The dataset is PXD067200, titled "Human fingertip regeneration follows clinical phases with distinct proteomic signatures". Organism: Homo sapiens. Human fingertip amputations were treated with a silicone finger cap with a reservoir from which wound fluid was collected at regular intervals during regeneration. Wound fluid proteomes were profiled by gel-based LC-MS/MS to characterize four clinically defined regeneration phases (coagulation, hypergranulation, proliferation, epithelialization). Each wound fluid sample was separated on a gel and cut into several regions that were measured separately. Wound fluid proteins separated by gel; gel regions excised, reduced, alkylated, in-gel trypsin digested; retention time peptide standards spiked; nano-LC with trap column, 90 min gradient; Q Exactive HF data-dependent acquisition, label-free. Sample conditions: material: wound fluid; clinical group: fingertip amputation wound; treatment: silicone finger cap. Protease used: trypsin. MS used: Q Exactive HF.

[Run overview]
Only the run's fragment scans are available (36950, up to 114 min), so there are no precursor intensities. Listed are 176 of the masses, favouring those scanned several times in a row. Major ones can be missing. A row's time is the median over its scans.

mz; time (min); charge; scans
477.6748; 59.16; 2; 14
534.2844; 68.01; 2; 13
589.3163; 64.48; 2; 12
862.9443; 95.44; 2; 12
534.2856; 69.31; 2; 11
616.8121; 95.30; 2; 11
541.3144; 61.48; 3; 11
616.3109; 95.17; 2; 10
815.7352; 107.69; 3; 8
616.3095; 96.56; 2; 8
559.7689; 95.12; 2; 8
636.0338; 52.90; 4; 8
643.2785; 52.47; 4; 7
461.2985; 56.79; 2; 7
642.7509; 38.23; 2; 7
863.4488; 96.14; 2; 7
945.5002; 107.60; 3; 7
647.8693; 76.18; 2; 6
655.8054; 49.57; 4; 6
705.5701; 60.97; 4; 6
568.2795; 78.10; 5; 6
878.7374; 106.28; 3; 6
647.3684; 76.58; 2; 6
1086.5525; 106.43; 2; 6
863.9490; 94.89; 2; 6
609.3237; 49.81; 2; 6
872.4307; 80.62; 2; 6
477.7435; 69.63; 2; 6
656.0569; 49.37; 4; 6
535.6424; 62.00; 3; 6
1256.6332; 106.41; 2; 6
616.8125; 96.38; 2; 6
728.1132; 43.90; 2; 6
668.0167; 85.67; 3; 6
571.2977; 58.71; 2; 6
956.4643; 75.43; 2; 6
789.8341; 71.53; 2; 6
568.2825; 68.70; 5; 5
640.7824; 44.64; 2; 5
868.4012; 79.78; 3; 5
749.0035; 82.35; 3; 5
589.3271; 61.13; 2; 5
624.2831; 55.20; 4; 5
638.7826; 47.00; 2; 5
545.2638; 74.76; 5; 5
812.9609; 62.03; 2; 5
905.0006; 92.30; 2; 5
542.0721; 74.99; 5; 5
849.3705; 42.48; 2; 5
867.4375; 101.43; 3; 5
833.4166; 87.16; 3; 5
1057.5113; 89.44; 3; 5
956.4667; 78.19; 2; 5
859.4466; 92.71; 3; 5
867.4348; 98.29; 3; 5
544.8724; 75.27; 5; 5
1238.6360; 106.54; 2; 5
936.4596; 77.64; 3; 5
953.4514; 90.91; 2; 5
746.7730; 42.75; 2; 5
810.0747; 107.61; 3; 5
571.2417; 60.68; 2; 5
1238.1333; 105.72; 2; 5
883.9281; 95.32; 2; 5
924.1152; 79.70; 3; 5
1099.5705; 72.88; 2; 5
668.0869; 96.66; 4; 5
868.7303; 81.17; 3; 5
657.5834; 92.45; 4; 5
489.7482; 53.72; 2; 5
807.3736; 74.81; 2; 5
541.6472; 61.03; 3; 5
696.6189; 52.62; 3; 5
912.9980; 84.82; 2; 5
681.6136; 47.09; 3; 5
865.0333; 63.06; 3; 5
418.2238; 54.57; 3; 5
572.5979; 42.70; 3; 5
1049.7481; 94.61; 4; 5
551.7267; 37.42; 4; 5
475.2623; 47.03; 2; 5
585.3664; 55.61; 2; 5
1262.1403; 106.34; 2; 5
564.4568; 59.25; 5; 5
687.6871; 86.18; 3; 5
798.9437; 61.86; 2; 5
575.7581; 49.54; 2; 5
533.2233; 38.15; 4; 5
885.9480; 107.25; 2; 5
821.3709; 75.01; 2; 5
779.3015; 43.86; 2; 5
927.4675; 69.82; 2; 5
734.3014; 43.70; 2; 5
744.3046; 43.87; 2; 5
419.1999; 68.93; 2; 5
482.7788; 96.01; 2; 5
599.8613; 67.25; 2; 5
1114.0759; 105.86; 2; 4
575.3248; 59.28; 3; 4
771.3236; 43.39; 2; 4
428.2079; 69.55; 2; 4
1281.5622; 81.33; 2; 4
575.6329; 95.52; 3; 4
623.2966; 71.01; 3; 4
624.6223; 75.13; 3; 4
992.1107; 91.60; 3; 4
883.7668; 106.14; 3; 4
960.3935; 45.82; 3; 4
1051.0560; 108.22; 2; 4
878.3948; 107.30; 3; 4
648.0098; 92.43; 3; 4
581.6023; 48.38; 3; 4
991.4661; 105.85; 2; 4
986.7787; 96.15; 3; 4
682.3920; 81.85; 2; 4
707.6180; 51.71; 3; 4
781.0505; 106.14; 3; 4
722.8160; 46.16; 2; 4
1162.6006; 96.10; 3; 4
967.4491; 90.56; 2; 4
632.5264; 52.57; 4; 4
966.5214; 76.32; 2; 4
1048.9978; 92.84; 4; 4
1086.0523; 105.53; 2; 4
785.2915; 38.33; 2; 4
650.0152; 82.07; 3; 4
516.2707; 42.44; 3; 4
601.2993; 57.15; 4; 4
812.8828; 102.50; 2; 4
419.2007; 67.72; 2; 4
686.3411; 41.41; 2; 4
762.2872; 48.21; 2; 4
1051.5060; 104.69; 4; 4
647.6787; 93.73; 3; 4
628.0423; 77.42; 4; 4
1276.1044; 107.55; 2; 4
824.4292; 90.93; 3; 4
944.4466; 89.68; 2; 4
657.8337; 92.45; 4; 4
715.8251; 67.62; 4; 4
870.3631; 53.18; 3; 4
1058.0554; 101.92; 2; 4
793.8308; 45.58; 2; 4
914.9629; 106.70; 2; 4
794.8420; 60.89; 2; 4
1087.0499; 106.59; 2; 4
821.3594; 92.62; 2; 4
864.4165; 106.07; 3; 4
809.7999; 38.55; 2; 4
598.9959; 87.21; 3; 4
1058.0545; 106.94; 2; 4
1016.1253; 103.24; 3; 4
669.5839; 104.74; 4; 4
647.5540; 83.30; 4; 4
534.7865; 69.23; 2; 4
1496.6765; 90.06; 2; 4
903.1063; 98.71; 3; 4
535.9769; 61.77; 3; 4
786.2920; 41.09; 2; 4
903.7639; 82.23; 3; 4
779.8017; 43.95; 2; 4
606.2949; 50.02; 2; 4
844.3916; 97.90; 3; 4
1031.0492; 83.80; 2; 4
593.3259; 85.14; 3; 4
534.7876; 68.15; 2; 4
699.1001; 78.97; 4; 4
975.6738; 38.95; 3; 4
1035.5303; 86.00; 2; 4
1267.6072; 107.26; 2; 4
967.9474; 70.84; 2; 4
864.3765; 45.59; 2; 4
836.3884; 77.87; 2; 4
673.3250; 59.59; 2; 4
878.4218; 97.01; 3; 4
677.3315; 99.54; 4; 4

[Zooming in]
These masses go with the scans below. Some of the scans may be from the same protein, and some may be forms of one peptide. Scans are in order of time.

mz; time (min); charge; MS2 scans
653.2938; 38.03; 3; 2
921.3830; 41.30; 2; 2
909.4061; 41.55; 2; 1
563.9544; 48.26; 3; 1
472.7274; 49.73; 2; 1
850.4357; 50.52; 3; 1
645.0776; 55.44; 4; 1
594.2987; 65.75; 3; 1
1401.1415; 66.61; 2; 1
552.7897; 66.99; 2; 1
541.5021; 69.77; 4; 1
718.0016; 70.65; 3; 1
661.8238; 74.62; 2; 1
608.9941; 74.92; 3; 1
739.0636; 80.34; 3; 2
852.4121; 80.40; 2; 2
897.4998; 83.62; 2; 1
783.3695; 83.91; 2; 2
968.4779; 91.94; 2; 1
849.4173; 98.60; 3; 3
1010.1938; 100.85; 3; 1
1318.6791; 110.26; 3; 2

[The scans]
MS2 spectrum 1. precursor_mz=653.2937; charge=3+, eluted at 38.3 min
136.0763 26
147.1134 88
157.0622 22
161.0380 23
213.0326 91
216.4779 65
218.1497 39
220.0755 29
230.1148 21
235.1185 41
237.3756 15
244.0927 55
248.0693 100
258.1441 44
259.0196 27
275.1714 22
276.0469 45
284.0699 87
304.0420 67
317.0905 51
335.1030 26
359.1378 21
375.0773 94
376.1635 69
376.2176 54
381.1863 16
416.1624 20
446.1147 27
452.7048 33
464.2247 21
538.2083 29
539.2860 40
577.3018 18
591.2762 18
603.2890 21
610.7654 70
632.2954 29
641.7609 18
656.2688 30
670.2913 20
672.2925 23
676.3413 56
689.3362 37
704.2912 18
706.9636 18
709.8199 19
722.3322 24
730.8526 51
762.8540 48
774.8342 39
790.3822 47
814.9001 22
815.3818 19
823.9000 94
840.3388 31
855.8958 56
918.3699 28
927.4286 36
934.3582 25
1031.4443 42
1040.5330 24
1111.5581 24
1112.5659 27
Peak assignments: 147.11 is y1 +K, 275.17 is y2 +Q, 376.22 is y3 +T, 539.29 is y4 +Y, 676.34 is y5 +H, 790.38 is y6 +N, 927.43 is y7 +H, 464.22 is y7^2, 1040.53 is y8 +L, 1111.56 is y9 +A, 689.34 is y11^2 +HE, 762.85 is y12^2 +M[+15.9949], 855.90 is y14^2 +SV, 248.07 is b2 +SC[+57.0215], 335.10 is b3 +S, 1031.44 is b9, 641.76 is b11^2 +HN, 258.14 is y2-NH3, 730.85 is y12-CH4SO^2, 823.90 is y14-CH4SO^2, 317.09 is b3-H2O, 416.16 is b4-H2O, 220.08 is a2, 136.08 is immonium Y, 1112.57 is y9 iso1
Candidate peptides:
1. SC[+57.0215]SVM[+15.9949]HEALHNHYTQK | 98%
Protein: Immunoglobulin gamma-1 heavy chain (P0DOX5) (or a close relative)

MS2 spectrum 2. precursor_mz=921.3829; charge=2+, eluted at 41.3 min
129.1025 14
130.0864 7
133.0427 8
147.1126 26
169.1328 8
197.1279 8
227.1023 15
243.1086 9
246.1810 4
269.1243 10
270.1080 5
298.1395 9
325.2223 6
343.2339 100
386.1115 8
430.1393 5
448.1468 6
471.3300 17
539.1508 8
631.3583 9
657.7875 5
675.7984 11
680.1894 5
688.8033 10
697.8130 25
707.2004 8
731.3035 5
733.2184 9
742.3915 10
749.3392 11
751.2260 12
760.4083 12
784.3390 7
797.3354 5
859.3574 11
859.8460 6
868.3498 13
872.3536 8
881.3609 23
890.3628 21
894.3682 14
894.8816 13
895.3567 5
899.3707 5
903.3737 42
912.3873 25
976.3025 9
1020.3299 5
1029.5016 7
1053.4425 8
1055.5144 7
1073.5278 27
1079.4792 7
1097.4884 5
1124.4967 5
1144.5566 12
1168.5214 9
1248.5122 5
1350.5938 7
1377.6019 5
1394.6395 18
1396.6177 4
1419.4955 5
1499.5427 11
Peak assignments: 147.11 is y1 +K, 246.18 is y2 +V, 343.23 is y3 +P, 471.33 is y4 +K, 631.36 is y5 +C[+57.0215], 760.41 is y6 +E, 1073.53 is y9 +PTD, 1144.56 is y10 +A, 697.81 is y12^2 +PE[+23.9581], 448.15 is b4, 1499.54 is b13, 129.10 is y1-H2O, 130.09 is y1-NH3, 325.22 is y3-H2O, 742.39 is y6-H2O, 1055.51 is y9-H2O, 1377.60 is y12-NH3, 688.80 is y12-H2O^2, 270.11 is b3-H2O, 430.14 is b4-H2O, 680.19 is b6-H2O, 751.23 is b7-H2O, 912.39 is precursor-H2O^2, 169.13 is PV-CO internal, 197.13 is PV internal, 731.30 is PTDEC[+57.0215]K internal, 133.04 is immonium C(cam)
Candidate peptides:
1. EGTC[+57.0215]PEAPTDEC[+57.0215]KPVK + an aluminium ion in place of three protons (+23.958 Da) (site open) | 90%
Protein: Serotransferrin (TF, P02787)

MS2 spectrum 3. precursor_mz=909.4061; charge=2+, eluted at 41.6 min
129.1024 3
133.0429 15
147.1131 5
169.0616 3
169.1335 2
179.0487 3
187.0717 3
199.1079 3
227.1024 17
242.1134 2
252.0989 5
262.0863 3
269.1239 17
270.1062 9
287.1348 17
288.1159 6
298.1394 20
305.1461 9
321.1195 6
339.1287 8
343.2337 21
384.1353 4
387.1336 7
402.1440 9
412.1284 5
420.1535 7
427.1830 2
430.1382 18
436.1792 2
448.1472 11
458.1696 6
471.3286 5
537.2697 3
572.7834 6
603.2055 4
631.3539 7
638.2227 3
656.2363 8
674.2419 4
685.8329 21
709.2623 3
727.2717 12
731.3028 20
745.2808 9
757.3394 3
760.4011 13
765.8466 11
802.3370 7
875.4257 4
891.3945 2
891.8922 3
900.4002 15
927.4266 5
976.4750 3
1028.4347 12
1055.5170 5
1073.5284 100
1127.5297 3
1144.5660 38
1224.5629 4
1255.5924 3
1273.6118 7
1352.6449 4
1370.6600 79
Relative to scan 2, this peptide measures about 23.95 Da lighter. The peaks in common include that scan's b4, y1, y3, y4, y5, y6, y9 and y10. Shifted by that mass, divided by the ion's charge: that scan's y12^2 to 685.83.
Peak assignments: 147.11 is y1 +K, 343.23 is y3 +PV, 471.33 is y4 +K, 631.35 is y5 +C[+57.0215], 760.40 is y6 +E, 875.43 is y7 +D, 976.48 is y8 +T, 1073.53 is y9 +P, 537.27 is y9^2, 1144.57 is y10 +A, 572.78 is y10^2, 1273.61 is y11 +E, 1370.66 is y12 +P, 685.83 is y12^2, 765.85 is y13^2 +C[+57.0215], 187.07 is b2 +EG, 288.12 is b3 +T, 448.15 is b4 +C[+57.0215], 674.24 is b6 +PE, 745.28 is b7 +A, 129.10 is y1-H2O, 1055.52 is y9-H2O, 1127.53 is y10-NH3, 1255.59 is y11-H2O, 1352.64 is y12-H2O, 757.34 is y13-NH3^2, 169.06 is b2-H2O, 270.11 is b3-H2O, 430.14 is b4-H2O, 656.24 is b6-H2O, 727.27 is b7-H2O, 420.15 is a4, 900.40 is precursor-H2O^2, 199.11 is PT internal, 227.10 is PE internal, 262.09 is TC[+57.0215] internal, 298.14 is PEA internal, 387.13 is C[+57.0215]PE internal, 458.17 is C[+57.0215]PEA internal, 603.21 is PTDEC[+57.0215] internal, 731.30 is PTDEC[+57.0215]K internal, 133.04 is immonium C(cam)
Candidate peptides:
1. EGTC[+57.0215]PEAPTDEC[+57.0215]KPVK | 99%
Protein: Serotransferrin (TF, P02787)

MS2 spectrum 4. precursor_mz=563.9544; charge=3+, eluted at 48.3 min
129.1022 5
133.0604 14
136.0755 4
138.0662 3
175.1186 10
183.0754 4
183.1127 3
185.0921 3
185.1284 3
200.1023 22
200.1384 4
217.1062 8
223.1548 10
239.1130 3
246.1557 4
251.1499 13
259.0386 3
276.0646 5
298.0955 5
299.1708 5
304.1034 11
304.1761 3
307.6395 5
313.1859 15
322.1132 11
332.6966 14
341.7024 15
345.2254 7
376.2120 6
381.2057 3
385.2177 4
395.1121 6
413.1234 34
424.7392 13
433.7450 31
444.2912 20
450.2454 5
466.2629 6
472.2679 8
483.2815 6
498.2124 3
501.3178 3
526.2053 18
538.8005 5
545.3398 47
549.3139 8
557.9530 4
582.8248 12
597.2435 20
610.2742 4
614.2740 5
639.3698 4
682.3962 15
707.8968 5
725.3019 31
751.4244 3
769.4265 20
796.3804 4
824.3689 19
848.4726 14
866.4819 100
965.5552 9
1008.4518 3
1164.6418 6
Peak assignments: 175.12 is y1 +R, 246.16 is y2 +A, 345.23 is y3 +V, 444.29 is y4 +V, 545.34 is y5 +T, 682.40 is y6 +H, 341.70 is y6^2, 769.43 is y7 +S, 385.22 is y7^2, 866.48 is y8 +P, 433.75 is y8^2, 965.56 is y9 +V, 483.28 is y9^2, 1164.64 is y11 +AQ, 582.82 is y11^2, 639.37 is y12^2 +L, 707.90 is y13^2 +H, 472.27 is y13^3, 276.06 is b2 +DC[+57.0215], 413.12 is b3 +H, 526.21 is b4 +L, 597.24 is b5 +A, 725.30 is b6 +Q, 824.37 is b7 +V, 1008.45 is b9 +PS, 332.70 is y6-H2O^2, 751.42 is y7-H2O, 376.21 is y7-H2O^2, 848.47 is y8-H2O, 424.74 is y8-H2O^2, 538.80 is y10-NH3^2, 395.11 is b3-H2O, 498.21 is a4, 796.38 is a7, 557.95 is precursor-H2O^3, 185.09 is PS internal, 185.13 is LA internal, 200.10 is AQ internal, 223.15 is HL-CO internal, 239.11 is HT internal, 251.15 is HL internal, 298.10 is C[+57.0215]H internal, 299.17 is AQV internal, 313.19 is LAQ internal, 450.25 is HLAQ internal
Candidate peptides:
1. DC[+57.0215]HLAQVPSHTVVAR | 99%
Protein: Serotransferrin (TF, P02787)

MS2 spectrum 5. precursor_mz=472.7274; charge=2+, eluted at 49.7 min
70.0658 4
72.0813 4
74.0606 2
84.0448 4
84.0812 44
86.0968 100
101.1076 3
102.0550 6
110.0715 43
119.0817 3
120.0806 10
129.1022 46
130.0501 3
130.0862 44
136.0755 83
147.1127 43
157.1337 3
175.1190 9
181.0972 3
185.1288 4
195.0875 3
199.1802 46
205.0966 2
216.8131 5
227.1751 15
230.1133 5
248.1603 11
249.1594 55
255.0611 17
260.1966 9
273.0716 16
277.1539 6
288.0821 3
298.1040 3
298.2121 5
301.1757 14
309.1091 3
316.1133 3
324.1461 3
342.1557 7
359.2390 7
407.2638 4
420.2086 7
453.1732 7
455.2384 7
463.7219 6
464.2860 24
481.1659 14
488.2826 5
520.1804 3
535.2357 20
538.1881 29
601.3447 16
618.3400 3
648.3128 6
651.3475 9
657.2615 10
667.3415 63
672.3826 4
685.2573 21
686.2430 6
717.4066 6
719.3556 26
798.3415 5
Peak assignments: 147.11 is y1 +K, 260.20 is y2 +L, 407.26 is y3 +F, 84.04 is b1 +[+26.0157]-G, 538.19 is b5, 685.26 is b6 +F, 798.34 is b7 +L, 129.10 is y1-H2O, 130.09 is y1-NH3, 520.18 is b5-H2O, 657.26 is a6, 463.72 is precursor-H2O^2, 84.08 is immonium K-NH3, 86.10 is immonium L/I, 101.11 is immonium K, 110.07 is immonium H, 120.08 is immonium F
Candidate peptides:
1. [+26.0157]-GHDDSFLK | 50%
2. anything else | 50%
Protein: Alpha-2-macroglobulin-like protein 1 (A2ML1, A8K2U0), if the peptide is right

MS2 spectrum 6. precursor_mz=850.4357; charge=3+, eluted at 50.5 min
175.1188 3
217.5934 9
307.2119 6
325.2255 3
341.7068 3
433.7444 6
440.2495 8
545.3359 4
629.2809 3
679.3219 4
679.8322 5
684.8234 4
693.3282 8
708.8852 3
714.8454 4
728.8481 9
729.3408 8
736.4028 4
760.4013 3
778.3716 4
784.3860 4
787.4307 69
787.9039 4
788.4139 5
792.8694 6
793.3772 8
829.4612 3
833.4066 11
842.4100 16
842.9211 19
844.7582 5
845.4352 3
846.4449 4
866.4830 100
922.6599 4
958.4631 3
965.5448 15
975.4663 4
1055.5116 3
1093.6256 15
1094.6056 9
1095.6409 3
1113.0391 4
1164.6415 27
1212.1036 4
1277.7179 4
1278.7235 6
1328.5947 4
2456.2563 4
Against scan 4, the neutral mass is about 859.44 Da heavier. Recurring here: scan 4's y1, y5, y6^2, y8, y8^2, y9 and y11.
Peak assignments: 175.12 is y1 +R, 545.34 is y5, 341.71 is y6^2 +H, 866.48 is y8 +PS, 433.74 is y8^2, 965.54 is y9 +V, 1093.63 is y10 +Q, 1164.64 is y11 +A, 1277.72 is y12 +L, 787.90 is y14^2 +C[+57.0215]H, 845.44 is y15^2 +D, 1055.51 is y18^2 +EYK, 1113.04 is y19^2 +D, 325.23 is b3 +KPV, 440.25 is b4 +D, 975.47 is b8, 693.33 is b11^2 +C[+57.0215]HL, 728.85 is b12^2 +A, 792.87 is b13^2 +Q, 842.41 is b14^2 +V, 307.21 is b3-H2O, 958.46 is b8-NH3, 684.82 is b11-NH3^2, 833.41 is b14-H2O^2, 844.76 is precursor-NH3^3, 793.38 is b13^2 iso1, 1278.72 is y12 iso1
Candidate peptides:
1. KPVDEYKDC[+57.0215]HLAQVPSHTVVAR | 99%
Protein: Serotransferrin (TF, P02787)

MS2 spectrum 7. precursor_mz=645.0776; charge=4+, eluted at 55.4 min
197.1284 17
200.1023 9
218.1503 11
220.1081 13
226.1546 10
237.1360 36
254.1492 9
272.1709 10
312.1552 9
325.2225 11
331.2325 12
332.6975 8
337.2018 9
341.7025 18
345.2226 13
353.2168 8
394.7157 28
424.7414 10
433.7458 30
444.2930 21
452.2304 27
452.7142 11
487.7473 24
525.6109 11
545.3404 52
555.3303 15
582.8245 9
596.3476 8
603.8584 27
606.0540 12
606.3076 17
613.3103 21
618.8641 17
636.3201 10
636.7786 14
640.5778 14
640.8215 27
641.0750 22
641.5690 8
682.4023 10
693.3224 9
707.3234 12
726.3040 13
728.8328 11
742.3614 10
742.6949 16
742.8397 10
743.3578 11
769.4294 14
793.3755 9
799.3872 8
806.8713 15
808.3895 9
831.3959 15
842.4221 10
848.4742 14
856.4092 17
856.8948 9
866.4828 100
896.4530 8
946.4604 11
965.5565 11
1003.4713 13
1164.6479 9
Peak assignments: none made
Candidate peptides: unassigned

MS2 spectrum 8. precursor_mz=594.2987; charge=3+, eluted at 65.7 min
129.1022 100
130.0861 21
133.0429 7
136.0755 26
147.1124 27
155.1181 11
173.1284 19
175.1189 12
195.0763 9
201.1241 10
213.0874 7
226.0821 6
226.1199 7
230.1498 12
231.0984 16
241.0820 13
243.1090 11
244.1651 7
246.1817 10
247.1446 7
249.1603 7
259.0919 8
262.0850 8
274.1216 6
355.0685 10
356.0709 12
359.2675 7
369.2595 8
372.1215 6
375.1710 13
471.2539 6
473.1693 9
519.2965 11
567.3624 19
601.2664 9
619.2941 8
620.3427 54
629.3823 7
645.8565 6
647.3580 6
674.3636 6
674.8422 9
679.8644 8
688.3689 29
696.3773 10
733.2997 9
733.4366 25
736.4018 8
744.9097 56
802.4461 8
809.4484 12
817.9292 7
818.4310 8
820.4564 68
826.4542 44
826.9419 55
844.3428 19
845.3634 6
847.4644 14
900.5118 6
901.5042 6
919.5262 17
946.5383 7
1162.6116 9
Peak assignments: 147.11 is y1 +K, 246.18 is y2 +V, 359.27 is y3 +L, 519.30 is y4 +C[+57.0215], 620.34 is y5 +T, 820.46 is y7 +SL, 919.53 is y8 +V, 1162.61 is y10 +N[+0.9840]Q, 645.86 is y11^2 +K, 696.38 is y12^2 +T, 259.09 is b2 +EE, 129.10 is y1-H2O, 130.09 is y1-NH3, 802.45 is y7-H2O, 241.08 is b2-H2O, 372.12 is b3-H2O, 473.17 is b4-H2O, 601.27 is b5-H2O, 844.34 is b7-H2O, 231.10 is a2, 375.17 is LTC[+57.0215] internal, 471.25 is KN[+0.9840]QV internal, 133.04 is immonium C(cam)
Candidate peptides:
1. EEMTKN[+0.9840]QVSLTC[+57.0215]LVK | 80%
2. EEMTKNQ[+0.9840]VSLTC[+57.0215]LVK | 20%
Protein: Immunoglobulin heavy constant gamma 2 (IGHG2, P01859) (or a close relative)

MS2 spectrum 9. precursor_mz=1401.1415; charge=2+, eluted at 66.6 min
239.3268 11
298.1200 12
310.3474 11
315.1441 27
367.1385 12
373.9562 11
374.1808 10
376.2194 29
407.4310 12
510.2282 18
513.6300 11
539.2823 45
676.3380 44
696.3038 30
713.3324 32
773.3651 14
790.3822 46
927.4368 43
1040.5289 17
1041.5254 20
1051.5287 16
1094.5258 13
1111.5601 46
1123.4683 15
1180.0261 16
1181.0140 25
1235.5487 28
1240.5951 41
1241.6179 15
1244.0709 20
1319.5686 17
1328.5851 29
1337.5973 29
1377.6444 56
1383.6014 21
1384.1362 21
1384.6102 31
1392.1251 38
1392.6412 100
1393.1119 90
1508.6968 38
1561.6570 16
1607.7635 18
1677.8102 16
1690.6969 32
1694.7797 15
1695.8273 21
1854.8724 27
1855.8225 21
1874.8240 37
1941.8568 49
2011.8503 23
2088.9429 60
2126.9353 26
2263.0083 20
Against scan 1, this peptide measures about 843.41 Da heavier. Shared peaks include scan 1's y3, y4, y5, y6, y7, y8 and y9. Moved by the same mass: scan 1's b9 to 1874.82 (b16 here).
Peak assignments: 376.22 is y3 +TQK, 539.28 is y4 +Y, 676.34 is y5 +H, 790.38 is y6 +N, 927.44 is y7 +H, 1040.53 is y8 +L, 1111.56 is y9 +A, 1240.60 is y10 +E, 1377.64 is y11 +H, 1508.70 is y12 +M, 1607.76 is y13 +V, 1694.78 is y14 +S, 1854.87 is y15 +C[+57.0215], 1941.86 is y16 +S, 2088.94 is y17 +F, 1094.53 is y18^2 +V, 1180.03 is y20^2 +GN, 1244.07 is y21^2 +Q, 315.14 is b2 +WQ, 713.33 is b6, 1561.66 is b13, 1690.70 is b14 +E, 1874.82 is b16 +AL, 2011.85 is b17 +H, 2263.01 is b19 +NH, 773.37 is y6-NH3, 1677.81 is y14-NH3, 1235.55 is y21-NH3^2, 298.12 is b2-NH3, 696.30 is b6-NH3, 1123.47 is b19-NH3^2, 1319.57 is b22-NH3^2, 1392.13 is precursor-H2O^2, 1392.64 is precursor-NH3^2, 1041.53 is y8 iso1
Candidate peptides:
1. WQQGNVFSC[+57.0215]SVMHEALHNHYTQK | 99%
Protein: Immunoglobulin gamma-1 heavy chain (P0DOX5) (or a close relative)

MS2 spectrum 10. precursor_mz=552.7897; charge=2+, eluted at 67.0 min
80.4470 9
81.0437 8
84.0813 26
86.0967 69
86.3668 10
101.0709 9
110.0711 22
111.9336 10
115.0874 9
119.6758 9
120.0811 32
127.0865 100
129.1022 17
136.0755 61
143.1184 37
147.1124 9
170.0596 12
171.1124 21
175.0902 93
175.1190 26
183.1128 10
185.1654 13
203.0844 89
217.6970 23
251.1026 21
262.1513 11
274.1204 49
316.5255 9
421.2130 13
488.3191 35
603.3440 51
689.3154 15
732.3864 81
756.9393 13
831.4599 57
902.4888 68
Peak assignments: 175.12 is y1 +R, 262.15 is y2 +S, 488.32 is y4 +II, 603.34 is y5 +D, 732.39 is y6 +E, 831.46 is y7 +V, 902.49 is y8 +A, 203.08 is b2 +AM, 274.12 is b3 +A, 175.09 is a2, 143.12 is AV-CO internal, 171.11 is AV internal, 86.10 is immonium L/I
Candidate peptides:
1. AMAVEDIISR | 99%
Protein: Complement component C8 alpha chain (C8A, P07357)

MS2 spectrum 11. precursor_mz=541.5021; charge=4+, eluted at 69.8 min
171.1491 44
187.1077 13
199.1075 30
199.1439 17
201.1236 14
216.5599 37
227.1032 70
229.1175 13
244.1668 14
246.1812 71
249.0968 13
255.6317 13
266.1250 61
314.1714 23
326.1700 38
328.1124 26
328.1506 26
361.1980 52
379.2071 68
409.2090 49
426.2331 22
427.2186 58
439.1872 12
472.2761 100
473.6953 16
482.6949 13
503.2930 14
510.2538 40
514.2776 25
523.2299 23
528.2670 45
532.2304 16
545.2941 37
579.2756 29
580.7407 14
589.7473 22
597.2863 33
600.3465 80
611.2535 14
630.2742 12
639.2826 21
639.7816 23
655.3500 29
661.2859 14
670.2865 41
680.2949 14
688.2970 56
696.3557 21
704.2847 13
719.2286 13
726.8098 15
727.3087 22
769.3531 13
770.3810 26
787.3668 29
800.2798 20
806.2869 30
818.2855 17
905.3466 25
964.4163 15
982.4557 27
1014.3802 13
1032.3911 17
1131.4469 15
Peak assignments: 246.18 is y2 +VK, 472.28 is y4 +PE, 439.19 is y7^2 +HED[+23.9581], 482.69 is y8^2 +S, 532.23 is y9^2 +V, 589.75 is y10^2 +D, 639.28 is y11^2 +V, 199.11 is b2 +TP, 328.15 is b3 +E, 427.22 is b4 +V, 528.27 is b5 +T, 688.30 is b6 +C[+57.0215], 787.37 is b7 +V, 473.70 is y8-H2O^2, 523.23 is y9-H2O^2, 580.74 is y10-H2O^2, 630.27 is y11-H2O^2, 409.21 is b4-H2O, 510.25 is b5-H2O, 670.29 is b6-H2O, 769.35 is b7-H2O, 314.17 is VVD internal, 326.17 is PEV internal, 639.78 is y11^2 iso1
Candidate peptides:
1. TPEVTC[+57.0215]VVVDVSHEDPEVK with an aluminium ion in place of three protons (+23.958 Da); the site is not settled | 90%
Protein: Immunoglobulin gamma-1 heavy chain (P0DOX5) (or a close relative)

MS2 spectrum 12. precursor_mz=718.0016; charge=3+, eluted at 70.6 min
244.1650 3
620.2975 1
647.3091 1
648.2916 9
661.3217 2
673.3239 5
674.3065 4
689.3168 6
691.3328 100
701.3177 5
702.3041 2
Peak assignments: none made
Candidate peptides: not identified

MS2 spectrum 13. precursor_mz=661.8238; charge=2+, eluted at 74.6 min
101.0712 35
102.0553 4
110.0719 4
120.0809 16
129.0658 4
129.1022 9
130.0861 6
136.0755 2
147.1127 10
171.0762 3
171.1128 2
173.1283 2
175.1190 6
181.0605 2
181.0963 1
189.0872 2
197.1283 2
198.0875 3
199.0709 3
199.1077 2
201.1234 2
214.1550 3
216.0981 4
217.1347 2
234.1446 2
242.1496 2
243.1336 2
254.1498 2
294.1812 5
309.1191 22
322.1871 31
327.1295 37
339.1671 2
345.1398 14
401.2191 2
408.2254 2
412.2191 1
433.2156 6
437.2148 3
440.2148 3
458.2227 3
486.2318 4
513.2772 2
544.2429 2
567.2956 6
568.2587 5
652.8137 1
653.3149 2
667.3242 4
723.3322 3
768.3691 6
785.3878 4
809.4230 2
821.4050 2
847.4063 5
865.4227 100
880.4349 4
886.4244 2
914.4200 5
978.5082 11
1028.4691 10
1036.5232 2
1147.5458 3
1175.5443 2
Peak assignments: 175.12 is y1 +R, 322.19 is y2 +F, 437.21 is y3 +D, 568.26 is y4 +M, 667.32 is y5 +V, 768.37 is y6 +T, 865.42 is y7 +P, 433.22 is y7^2, 978.51 is y8 +L, 345.14 is b3 +ESQ, 458.22 is b4 +L, 847.41 is y7-H2O, 199.07 is b2-H2O, 327.13 is b3-H2O, 440.21 is b4-H2O, 102.06 is a1, 189.09 is a2, 652.81 is precursor-H2O^2, 653.31 is precursor-NH3^2, 171.11 is PT-CO internal, 173.13 is TV-CO internal, 181.10 is PT-H2O internal, 198.09 is SQ-H2O internal, 199.11 is PT internal, 201.12 is TV internal, 214.16 is QL-CO internal, 216.10 is SQ internal, 242.15 is QL internal, 544.24 is PTVMD internal, 101.07 is immonium Q, 120.08 is immonium F
Candidate peptides:
1. ESQLPTVMDFR | 99%
Protein: Apolipoprotein B-100 (APOB, P04114)

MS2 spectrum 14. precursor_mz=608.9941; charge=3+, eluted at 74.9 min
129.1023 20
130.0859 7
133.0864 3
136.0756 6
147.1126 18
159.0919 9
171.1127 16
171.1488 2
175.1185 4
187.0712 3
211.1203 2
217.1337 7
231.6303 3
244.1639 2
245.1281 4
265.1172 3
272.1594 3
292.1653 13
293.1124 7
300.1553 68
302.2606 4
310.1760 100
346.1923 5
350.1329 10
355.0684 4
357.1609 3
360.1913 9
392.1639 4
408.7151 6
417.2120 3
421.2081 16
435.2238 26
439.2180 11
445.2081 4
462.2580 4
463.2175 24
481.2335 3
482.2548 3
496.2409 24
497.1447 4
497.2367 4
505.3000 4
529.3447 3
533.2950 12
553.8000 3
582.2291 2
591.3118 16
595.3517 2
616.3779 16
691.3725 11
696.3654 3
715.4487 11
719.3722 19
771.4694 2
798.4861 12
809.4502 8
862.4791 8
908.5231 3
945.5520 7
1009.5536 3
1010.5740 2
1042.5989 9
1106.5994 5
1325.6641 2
Peak assignments: 175.12 is y1 +R, 529.34 is y4 +LQL, 616.38 is y5 +S, 715.45 is y6 +V, 862.48 is y7 +M[+15.9949], 1009.55 is y8 +F, 1106.60 is y9 +P, 553.80 is y9^2, 462.26 is b4, 231.63 is b4^2, 533.30 is b5 +A, 719.37 is b6 +W, 360.19 is b6^2, 408.72 is b7^2 +P, 482.25 is b8^2 +F, 798.49 is y7-CH4SO, 945.55 is y8-CH4SO, 1042.60 is y9-CH4SO, 211.12 is b2-NH3, 696.37 is b12-H2O^2, 505.30 is a5, 691.37 is a6, 159.09 is immonium W
Candidate peptides:
1. ARPHAWPFM[+15.9949]VSLQLR | 99%
Protein: Neutrophil elastase (ELANE, P08246)

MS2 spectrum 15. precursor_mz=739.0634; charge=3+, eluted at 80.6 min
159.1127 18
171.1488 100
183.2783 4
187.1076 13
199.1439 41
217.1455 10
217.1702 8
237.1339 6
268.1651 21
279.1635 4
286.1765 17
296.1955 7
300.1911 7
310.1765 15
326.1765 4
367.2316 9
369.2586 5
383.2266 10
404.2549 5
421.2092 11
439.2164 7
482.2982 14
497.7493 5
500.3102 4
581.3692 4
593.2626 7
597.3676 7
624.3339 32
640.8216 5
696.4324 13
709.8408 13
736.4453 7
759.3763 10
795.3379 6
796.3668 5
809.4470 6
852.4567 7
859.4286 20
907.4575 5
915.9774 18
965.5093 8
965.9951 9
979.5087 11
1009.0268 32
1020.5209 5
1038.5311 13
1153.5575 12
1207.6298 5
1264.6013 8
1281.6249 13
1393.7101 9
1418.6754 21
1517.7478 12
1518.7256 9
Peak assignments: 310.18 is y2 +YK, 439.22 is y3 +E, 624.33 is y5 +GK, 852.46 is y7 +LN[+0.9840], 1038.53 is y8 +W, 1153.56 is y9 +D, 1281.62 is y10 +Q, 1418.68 is y11 +H, 709.84 is y11^2, 1517.75 is y12 +V, 759.38 is y12^2, 859.43 is y14^2 +TV, 915.98 is y15^2 +L, 965.51 is y16^2 +V, 1009.03 is y17^2 +S, 199.14 is b2 +VV, 286.18 is b3 +S, 421.21 is y3-H2O, 1020.52 is y8-H2O, 1264.60 is y10-NH3, 907.46 is y15-NH3^2, 268.17 is b3-H2O, 367.23 is b4-H2O, 581.37 is b6-H2O, 171.15 is a2, 159.11 is VS-CO internal, 187.11 is VS internal, 237.13 is VH internal, 300.19 is SVL internal
Candidate peptides:
1. VVSVLTVVHQDWLN[+0.9840]GKEYK | 98%
Protein: Immunoglobulin heavy constant gamma 2 (IGHG2, P01859)

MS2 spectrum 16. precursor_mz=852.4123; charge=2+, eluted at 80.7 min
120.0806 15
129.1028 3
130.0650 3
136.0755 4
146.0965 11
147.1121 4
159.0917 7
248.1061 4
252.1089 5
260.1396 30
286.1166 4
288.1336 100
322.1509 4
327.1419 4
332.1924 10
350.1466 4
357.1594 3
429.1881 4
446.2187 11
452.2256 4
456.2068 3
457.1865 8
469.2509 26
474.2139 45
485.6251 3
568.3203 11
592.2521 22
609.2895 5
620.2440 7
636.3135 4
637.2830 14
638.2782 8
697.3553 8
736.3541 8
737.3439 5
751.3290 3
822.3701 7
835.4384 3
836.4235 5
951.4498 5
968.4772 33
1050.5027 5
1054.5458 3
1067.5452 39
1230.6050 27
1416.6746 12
Peak assignments: 147.11 is y1 +K, 332.19 is y3 +NA, 469.25 is y4 +H, 568.32 is y5 +V, 697.36 is y6 +E, 968.48 is y9 +DGV, 1067.55 is y10 +V, 1230.61 is y11 +Y, 1416.67 is y12 +W, 288.13 is b2 +[+26.0157]-FN, 474.21 is b3 +W, 637.28 is b4 +Y, 736.35 is b5 +V, 129.10 is y1-H2O, 452.23 is y4-NH3, 835.44 is y8-H2O, 836.42 is y8-NH3, 951.45 is y9-NH3, 1050.50 is y10-NH3, 456.21 is b3-H2O, 457.19 is b3-NH3, 620.24 is b4-NH3, 146.10 is a1, 260.14 is a2, 446.22 is a3, 252.11 is HN internal, 350.15 is WY internal, 120.08 is immonium F, 136.08 is immonium Y, 159.09 is immonium W
Candidate peptides:
1. [+26.0157]-FNWYVDGVEVHNAK | 80%
2. anything else | 20%
Protein: Immunoglobulin gamma-1 heavy chain (P0DOX5) (or a close relative), if the peptide is right

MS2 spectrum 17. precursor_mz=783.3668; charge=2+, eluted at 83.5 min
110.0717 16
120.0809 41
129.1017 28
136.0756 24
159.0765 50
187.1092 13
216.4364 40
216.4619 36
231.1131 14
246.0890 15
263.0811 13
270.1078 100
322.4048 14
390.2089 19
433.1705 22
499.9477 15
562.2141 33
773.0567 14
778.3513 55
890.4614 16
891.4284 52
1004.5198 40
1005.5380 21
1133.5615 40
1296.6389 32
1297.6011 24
Peak assignments: 390.21 is y3 +NTR, 778.35 is y6 +C[+57.0215]LD, 891.43 is y7 +L, 1004.52 is y8 +L, 1133.56 is y9 +E, 270.11 is b2 +[+26.0157]-DQ, 433.17 is b3 +Y, 562.21 is b4 +E, 136.08 is immonium Y
Candidate peptides:
1. [+26.0157]-DQYELLC[+57.0215]LDNTR | 85%
2. anything else | 15%
Protein: Serotransferrin (TF, P02787)

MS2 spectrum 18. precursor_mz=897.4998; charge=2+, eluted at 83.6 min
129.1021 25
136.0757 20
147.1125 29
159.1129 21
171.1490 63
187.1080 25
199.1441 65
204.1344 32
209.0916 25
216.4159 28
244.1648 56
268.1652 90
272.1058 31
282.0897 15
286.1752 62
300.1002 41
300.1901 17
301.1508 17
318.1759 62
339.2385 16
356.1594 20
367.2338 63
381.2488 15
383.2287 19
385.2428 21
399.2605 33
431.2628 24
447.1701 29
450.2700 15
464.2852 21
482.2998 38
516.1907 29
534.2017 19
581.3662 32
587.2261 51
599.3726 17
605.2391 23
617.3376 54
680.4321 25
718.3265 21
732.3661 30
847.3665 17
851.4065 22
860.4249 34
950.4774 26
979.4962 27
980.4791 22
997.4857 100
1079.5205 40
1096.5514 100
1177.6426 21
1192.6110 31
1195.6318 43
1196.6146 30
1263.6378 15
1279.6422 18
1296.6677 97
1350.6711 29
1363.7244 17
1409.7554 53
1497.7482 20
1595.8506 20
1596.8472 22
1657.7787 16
Compared with scan 15, this peptide measures about 421.18 Da lighter. The peaks in common include scan 15's b2 and b3. Shifted by that mass: scan 15's y7 to 431.26 (y4 here), y8 to 617.34 (y5 here), y9 to 732.37 (y6 here), y10 to 860.42 (y7 here), y11 to 997.49 (y8 here).
Peak assignments: 147.11 is y1 +K, 204.13 is y2 +G, 318.18 is y3 +N, 431.26 is y4 +L, 617.34 is y5 +W, 732.37 is y6 +D, 860.42 is y7 +Q, 997.49 is y8 +H, 1096.55 is y9 +V, 1195.63 is y10 +V, 1296.67 is y11 +T, 1409.76 is y12 +L, 1595.85 is y14 +SV, 199.14 is b2 +VV, 286.18 is b3 +S, 385.24 is b4 +V, 599.37 is b6 +LT, 1177.64 is b11, 1363.72 is b12 +W, 129.10 is y1-H2O, 187.11 is y2-NH3, 301.15 is y3-NH3, 1079.52 is y9-NH3, 1279.64 is y11-NH3, 268.17 is b3-H2O, 367.23 is b4-H2O, 581.37 is b6-H2O, 680.43 is b7-H2O, 171.15 is a2, 300.19 is SVL internal, 399.26 is VSVL internal, 1596.85 is y14 iso1
Candidate peptides:
1. VVSVLTVVHQDWLNGK | 99%
Protein: Immunoglobulin heavy constant gamma 2 (IGHG2, P01859)

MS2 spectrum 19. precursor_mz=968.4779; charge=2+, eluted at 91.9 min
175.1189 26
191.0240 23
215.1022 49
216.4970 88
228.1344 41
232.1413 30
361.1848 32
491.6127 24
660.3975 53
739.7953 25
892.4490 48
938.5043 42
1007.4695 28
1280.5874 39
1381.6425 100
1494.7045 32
Peak assignments: 175.12 is y1 +R, 232.14 is y2 +G, 361.18 is y3 +E, 892.45 is y8, 1007.47 is y9 +D, 1280.59 is y11 +C[+57.0215]L, 1381.64 is y12 +T, 1494.70 is y13 +I, 215.10 is b2 +DV, 228.13 is VQ internal
Candidate peptides:
1. DVVQITC[+57.0215]LDGFEVVEGR | 99%
Protein: Complement C1s subcomponent (C1S, P09871)

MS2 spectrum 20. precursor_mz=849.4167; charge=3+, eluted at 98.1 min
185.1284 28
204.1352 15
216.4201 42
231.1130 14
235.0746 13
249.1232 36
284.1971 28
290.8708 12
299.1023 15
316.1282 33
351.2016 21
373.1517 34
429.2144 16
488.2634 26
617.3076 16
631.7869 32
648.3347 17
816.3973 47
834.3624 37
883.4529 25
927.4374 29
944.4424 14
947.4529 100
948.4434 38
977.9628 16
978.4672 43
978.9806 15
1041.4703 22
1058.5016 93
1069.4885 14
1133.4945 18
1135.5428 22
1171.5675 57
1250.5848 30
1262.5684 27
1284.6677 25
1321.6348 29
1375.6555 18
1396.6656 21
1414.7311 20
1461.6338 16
Peak assignments: 204.14 is y2 +GK, 351.20 is y3 +F, 488.26 is y4 +H, 617.31 is y5 +E, 816.40 is y7 +AQ, 944.44 is y8 +Q, 1058.50 is y9 +N, 1171.57 is y10 +L, 1284.67 is y11 +L, 235.07 is b2 +SM[+15.9949], 834.36 is b8, 947.45 is b9 +I, 1262.57 is b11 +WE, 631.79 is b11^2, 1375.66 is b12 +L, 927.44 is y8-NH3, 1041.47 is y9-NH3, 1396.67 is y12-NH3, 883.45 is b9-CH4SO, 316.13 is WE internal, 429.21 is IWE internal
Candidate peptides:
1. SM[+15.9949]GGKEDLIWELLNQAQEHFGK | 99%
Protein: Serotransferrin (TF, P02787)

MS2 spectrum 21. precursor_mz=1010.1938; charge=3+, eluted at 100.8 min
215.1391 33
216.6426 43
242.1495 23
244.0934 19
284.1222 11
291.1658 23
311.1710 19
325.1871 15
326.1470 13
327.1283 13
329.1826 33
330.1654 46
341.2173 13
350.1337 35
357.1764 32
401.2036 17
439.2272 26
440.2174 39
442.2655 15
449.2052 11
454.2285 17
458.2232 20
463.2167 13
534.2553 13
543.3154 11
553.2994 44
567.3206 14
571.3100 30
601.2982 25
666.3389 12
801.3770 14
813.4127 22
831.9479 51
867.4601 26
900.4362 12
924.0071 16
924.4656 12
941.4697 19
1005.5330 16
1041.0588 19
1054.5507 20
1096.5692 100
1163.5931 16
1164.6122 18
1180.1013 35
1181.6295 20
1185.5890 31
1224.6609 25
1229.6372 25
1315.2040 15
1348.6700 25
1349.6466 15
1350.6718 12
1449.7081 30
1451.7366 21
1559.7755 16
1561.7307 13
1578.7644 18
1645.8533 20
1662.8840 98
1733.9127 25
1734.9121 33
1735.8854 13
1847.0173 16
Peak assignments: 291.17 is y3 +GSK, 454.23 is y4 +Y, 601.30 is y5 +F, 801.38 is y7 +AE, 900.44 is y8 +V, 1096.57 is y10 +PV, 1224.66 is y11 +K, 1662.88 is y15, 831.95 is y15^2, 1733.91 is y16 +A, 867.46 is y16^2, 1847.02 is y17 +L, 924.01 is y17^2, 1005.53 is y18^2 +Y, 1041.06 is y19^2 +A, 1180.10 is y21^2 +YD, 1229.64 is y22^2 +V, 215.14 is b2 +TL, 330.17 is b3 +D, 401.20 is b4 +A, 458.22 is b5 +G, 571.31 is b6 +L, 1645.85 is y15-NH3, 440.22 is b5-H2O, 553.30 is b6-H2O, 1348.67 is b13-H2O, 1559.78 is b15-H2O, 543.32 is a6, 242.15 is AGL internal, 244.09 is DAG internal, 326.15 is PNN internal, 341.22 is AGLV internal, 350.13 is YDA internal, 357.18 is LDAG internal, 439.23 is PNNL internal, 449.21 is VYDA internal, 463.22 is DAYL internal, 567.32 is PNNLK internal, 1734.91 is y16 iso1
Candidate peptides:
1. TLDAGLVYDAYLAPNNLKPVVAEFYGSK | 99%
Protein: Serotransferrin (TF, P02787)

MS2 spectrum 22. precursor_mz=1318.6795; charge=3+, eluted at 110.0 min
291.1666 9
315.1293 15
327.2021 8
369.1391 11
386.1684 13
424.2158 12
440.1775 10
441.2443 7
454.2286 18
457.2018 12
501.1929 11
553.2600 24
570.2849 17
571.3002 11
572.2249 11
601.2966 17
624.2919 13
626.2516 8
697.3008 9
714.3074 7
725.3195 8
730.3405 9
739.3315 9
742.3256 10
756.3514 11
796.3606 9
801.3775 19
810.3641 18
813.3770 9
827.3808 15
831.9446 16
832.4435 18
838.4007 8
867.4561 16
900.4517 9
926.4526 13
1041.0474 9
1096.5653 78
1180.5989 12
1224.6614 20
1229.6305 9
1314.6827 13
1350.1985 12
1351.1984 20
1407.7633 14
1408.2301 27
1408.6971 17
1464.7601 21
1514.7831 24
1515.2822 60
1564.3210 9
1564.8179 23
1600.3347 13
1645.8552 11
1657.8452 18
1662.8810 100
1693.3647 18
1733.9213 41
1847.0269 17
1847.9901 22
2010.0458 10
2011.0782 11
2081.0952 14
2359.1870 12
Relative to scan 21, this peptide measures about 925.46 Da heavier. The peaks in common include scan 21's y11, y15, y15^2, y16, y16^2, y17, y19^2 and y22^2.
Peak assignments: 291.17 is y3 +GSK, 454.23 is y4 +Y, 601.30 is y5 +F, 730.34 is y6 +E, 801.38 is y7 +A, 900.45 is y8 +V, 1096.57 is y10 +PV, 1224.66 is y11 +K, 1662.88 is y15, 831.94 is y15^2, 1733.92 is y16 +A, 867.46 is y16^2, 1847.03 is y17 +L, 2010.05 is y18 +Y, 2081.10 is y19 +A, 1041.05 is y19^2, 2359.19 is y21 +YD, 1229.63 is y22^2 +V, 1314.68 is y24^2 +GL, 1350.20 is y25^2 +A, 1514.78 is y28^2 +TLD, 1564.32 is y29^2 +V, 327.20 is b4, 441.24 is b5 +N, 570.28 is b6 +E, 756.35 is b8 +AD, 827.38 is b9 +A, 926.45 is b10 +V, 1645.86 is y15-NH3, 424.22 is b5-NH3, 553.26 is b6-NH3, 624.29 is b7-NH3, 739.33 is b8-NH3, 810.36 is b9-NH3, 315.13 is ANE internal, 386.17 is AANE internal, 440.18 is EFY internal, 832.44 is y15^2 iso1, 1515.28 is y28^2 iso1, 1564.82 is y29^2 iso1
Candidate peptides:
1. AIAANEADAVTLDAGLVYDAYLAPNNLKPVVAEFYGSK | 99%
Protein: Serotransferrin (TF, P02787)

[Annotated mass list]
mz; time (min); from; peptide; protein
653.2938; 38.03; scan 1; SC[+57.0215]SVM[+15.9949]HEALHNHYTQK; Immunoglobulin gamma-1 heavy chain (P0DOX5) (or a close relative)
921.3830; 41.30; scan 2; EGTC[+57.0215]PEAPTDEC[+57.0215]KPVK, carrying an aluminium ion in place of three protons (+23.958 Da) at an undetermined site; TF
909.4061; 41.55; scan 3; EGTC[+57.0215]PEAPTDEC[+57.0215]KPVK; TF
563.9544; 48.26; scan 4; DC[+57.0215]HLAQVPSHTVVAR; TF
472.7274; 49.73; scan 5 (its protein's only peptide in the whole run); [+26.0157]-GHDDSFLK (only a guess); A2ML1, if the peptide is right (rests on one peptide)
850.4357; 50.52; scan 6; KPVDEYKDC[+57.0215]HLAQVPSHTVVAR; TF
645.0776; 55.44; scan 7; unlabelled; -
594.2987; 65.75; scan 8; EEMTKN[+0.9840]QVSLTC[+57.0215]LVK (site uncertain); IGHG2 (or a close relative)
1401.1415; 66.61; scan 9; WQQGNVFSC[+57.0215]SVMHEALHNHYTQK; Immunoglobulin gamma-1 heavy chain (P0DOX5) (or a close relative)
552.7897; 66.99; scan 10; AMAVEDIISR; C8A
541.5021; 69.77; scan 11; TPEVTC[+57.0215]VVVDVSHEDPEVK with an aluminium ion in place of three protons (+23.958 Da); the site is not settled; Immunoglobulin gamma-1 heavy chain (P0DOX5) (or a close relative)
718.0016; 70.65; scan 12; unlabelled; -
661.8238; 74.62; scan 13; ESQLPTVMDFR; APOB
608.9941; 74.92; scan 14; ARPHAWPFM[+15.9949]VSLQLR; ELANE
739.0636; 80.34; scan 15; VVSVLTVVHQDWLN[+0.9840]GKEYK; IGHG2
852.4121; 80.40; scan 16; [+26.0157]-FNWYVDGVEVHNAK (uncertain); Immunoglobulin gamma-1 heavy chain (P0DOX5) (or a close relative), if the peptide is right
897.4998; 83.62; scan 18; VVSVLTVVHQDWLNGK; IGHG2
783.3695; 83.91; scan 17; [+26.0157]-DQYELLC[+57.0215]LDNTR; TF
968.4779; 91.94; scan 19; DVVQITC[+57.0215]LDGFEVVEGR; C1S
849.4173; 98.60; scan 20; SM[+15.9949]GGKEDLIWELLNQAQEHFGK; TF
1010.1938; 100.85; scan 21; TLDAGLVYDAYLAPNNLKPVVAEFYGSK; TF
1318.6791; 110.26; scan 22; AIAANEADAVTLDAGLVYDAYLAPNNLKPVVAEFYGSK; TF

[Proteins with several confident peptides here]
- Scans 1, 9 and 11: 3 peptides of Immunoglobulin gamma-1 heavy chain (P0DOX5). These scans cover residues 258-276 and 419-441 of its 449 residues. Each could also come from a close relative. Scan 16 may belong here too.
- Scans 2, 3, 4, 6, 17, 20, 21 and 22: 7 peptides of Serotransferrin (TF, P02787). These scans cover residues 70-107, 240-295 and 347-362 of its 698 residues.
- Scans 8, 15 and 18: 3 peptides of Immunoglobulin heavy constant gamma 2 (IGHG2, P01859). These scans cover residues 181-199 and 235-249 of its 395 residues. 1 of the peptides could also come from a close relative.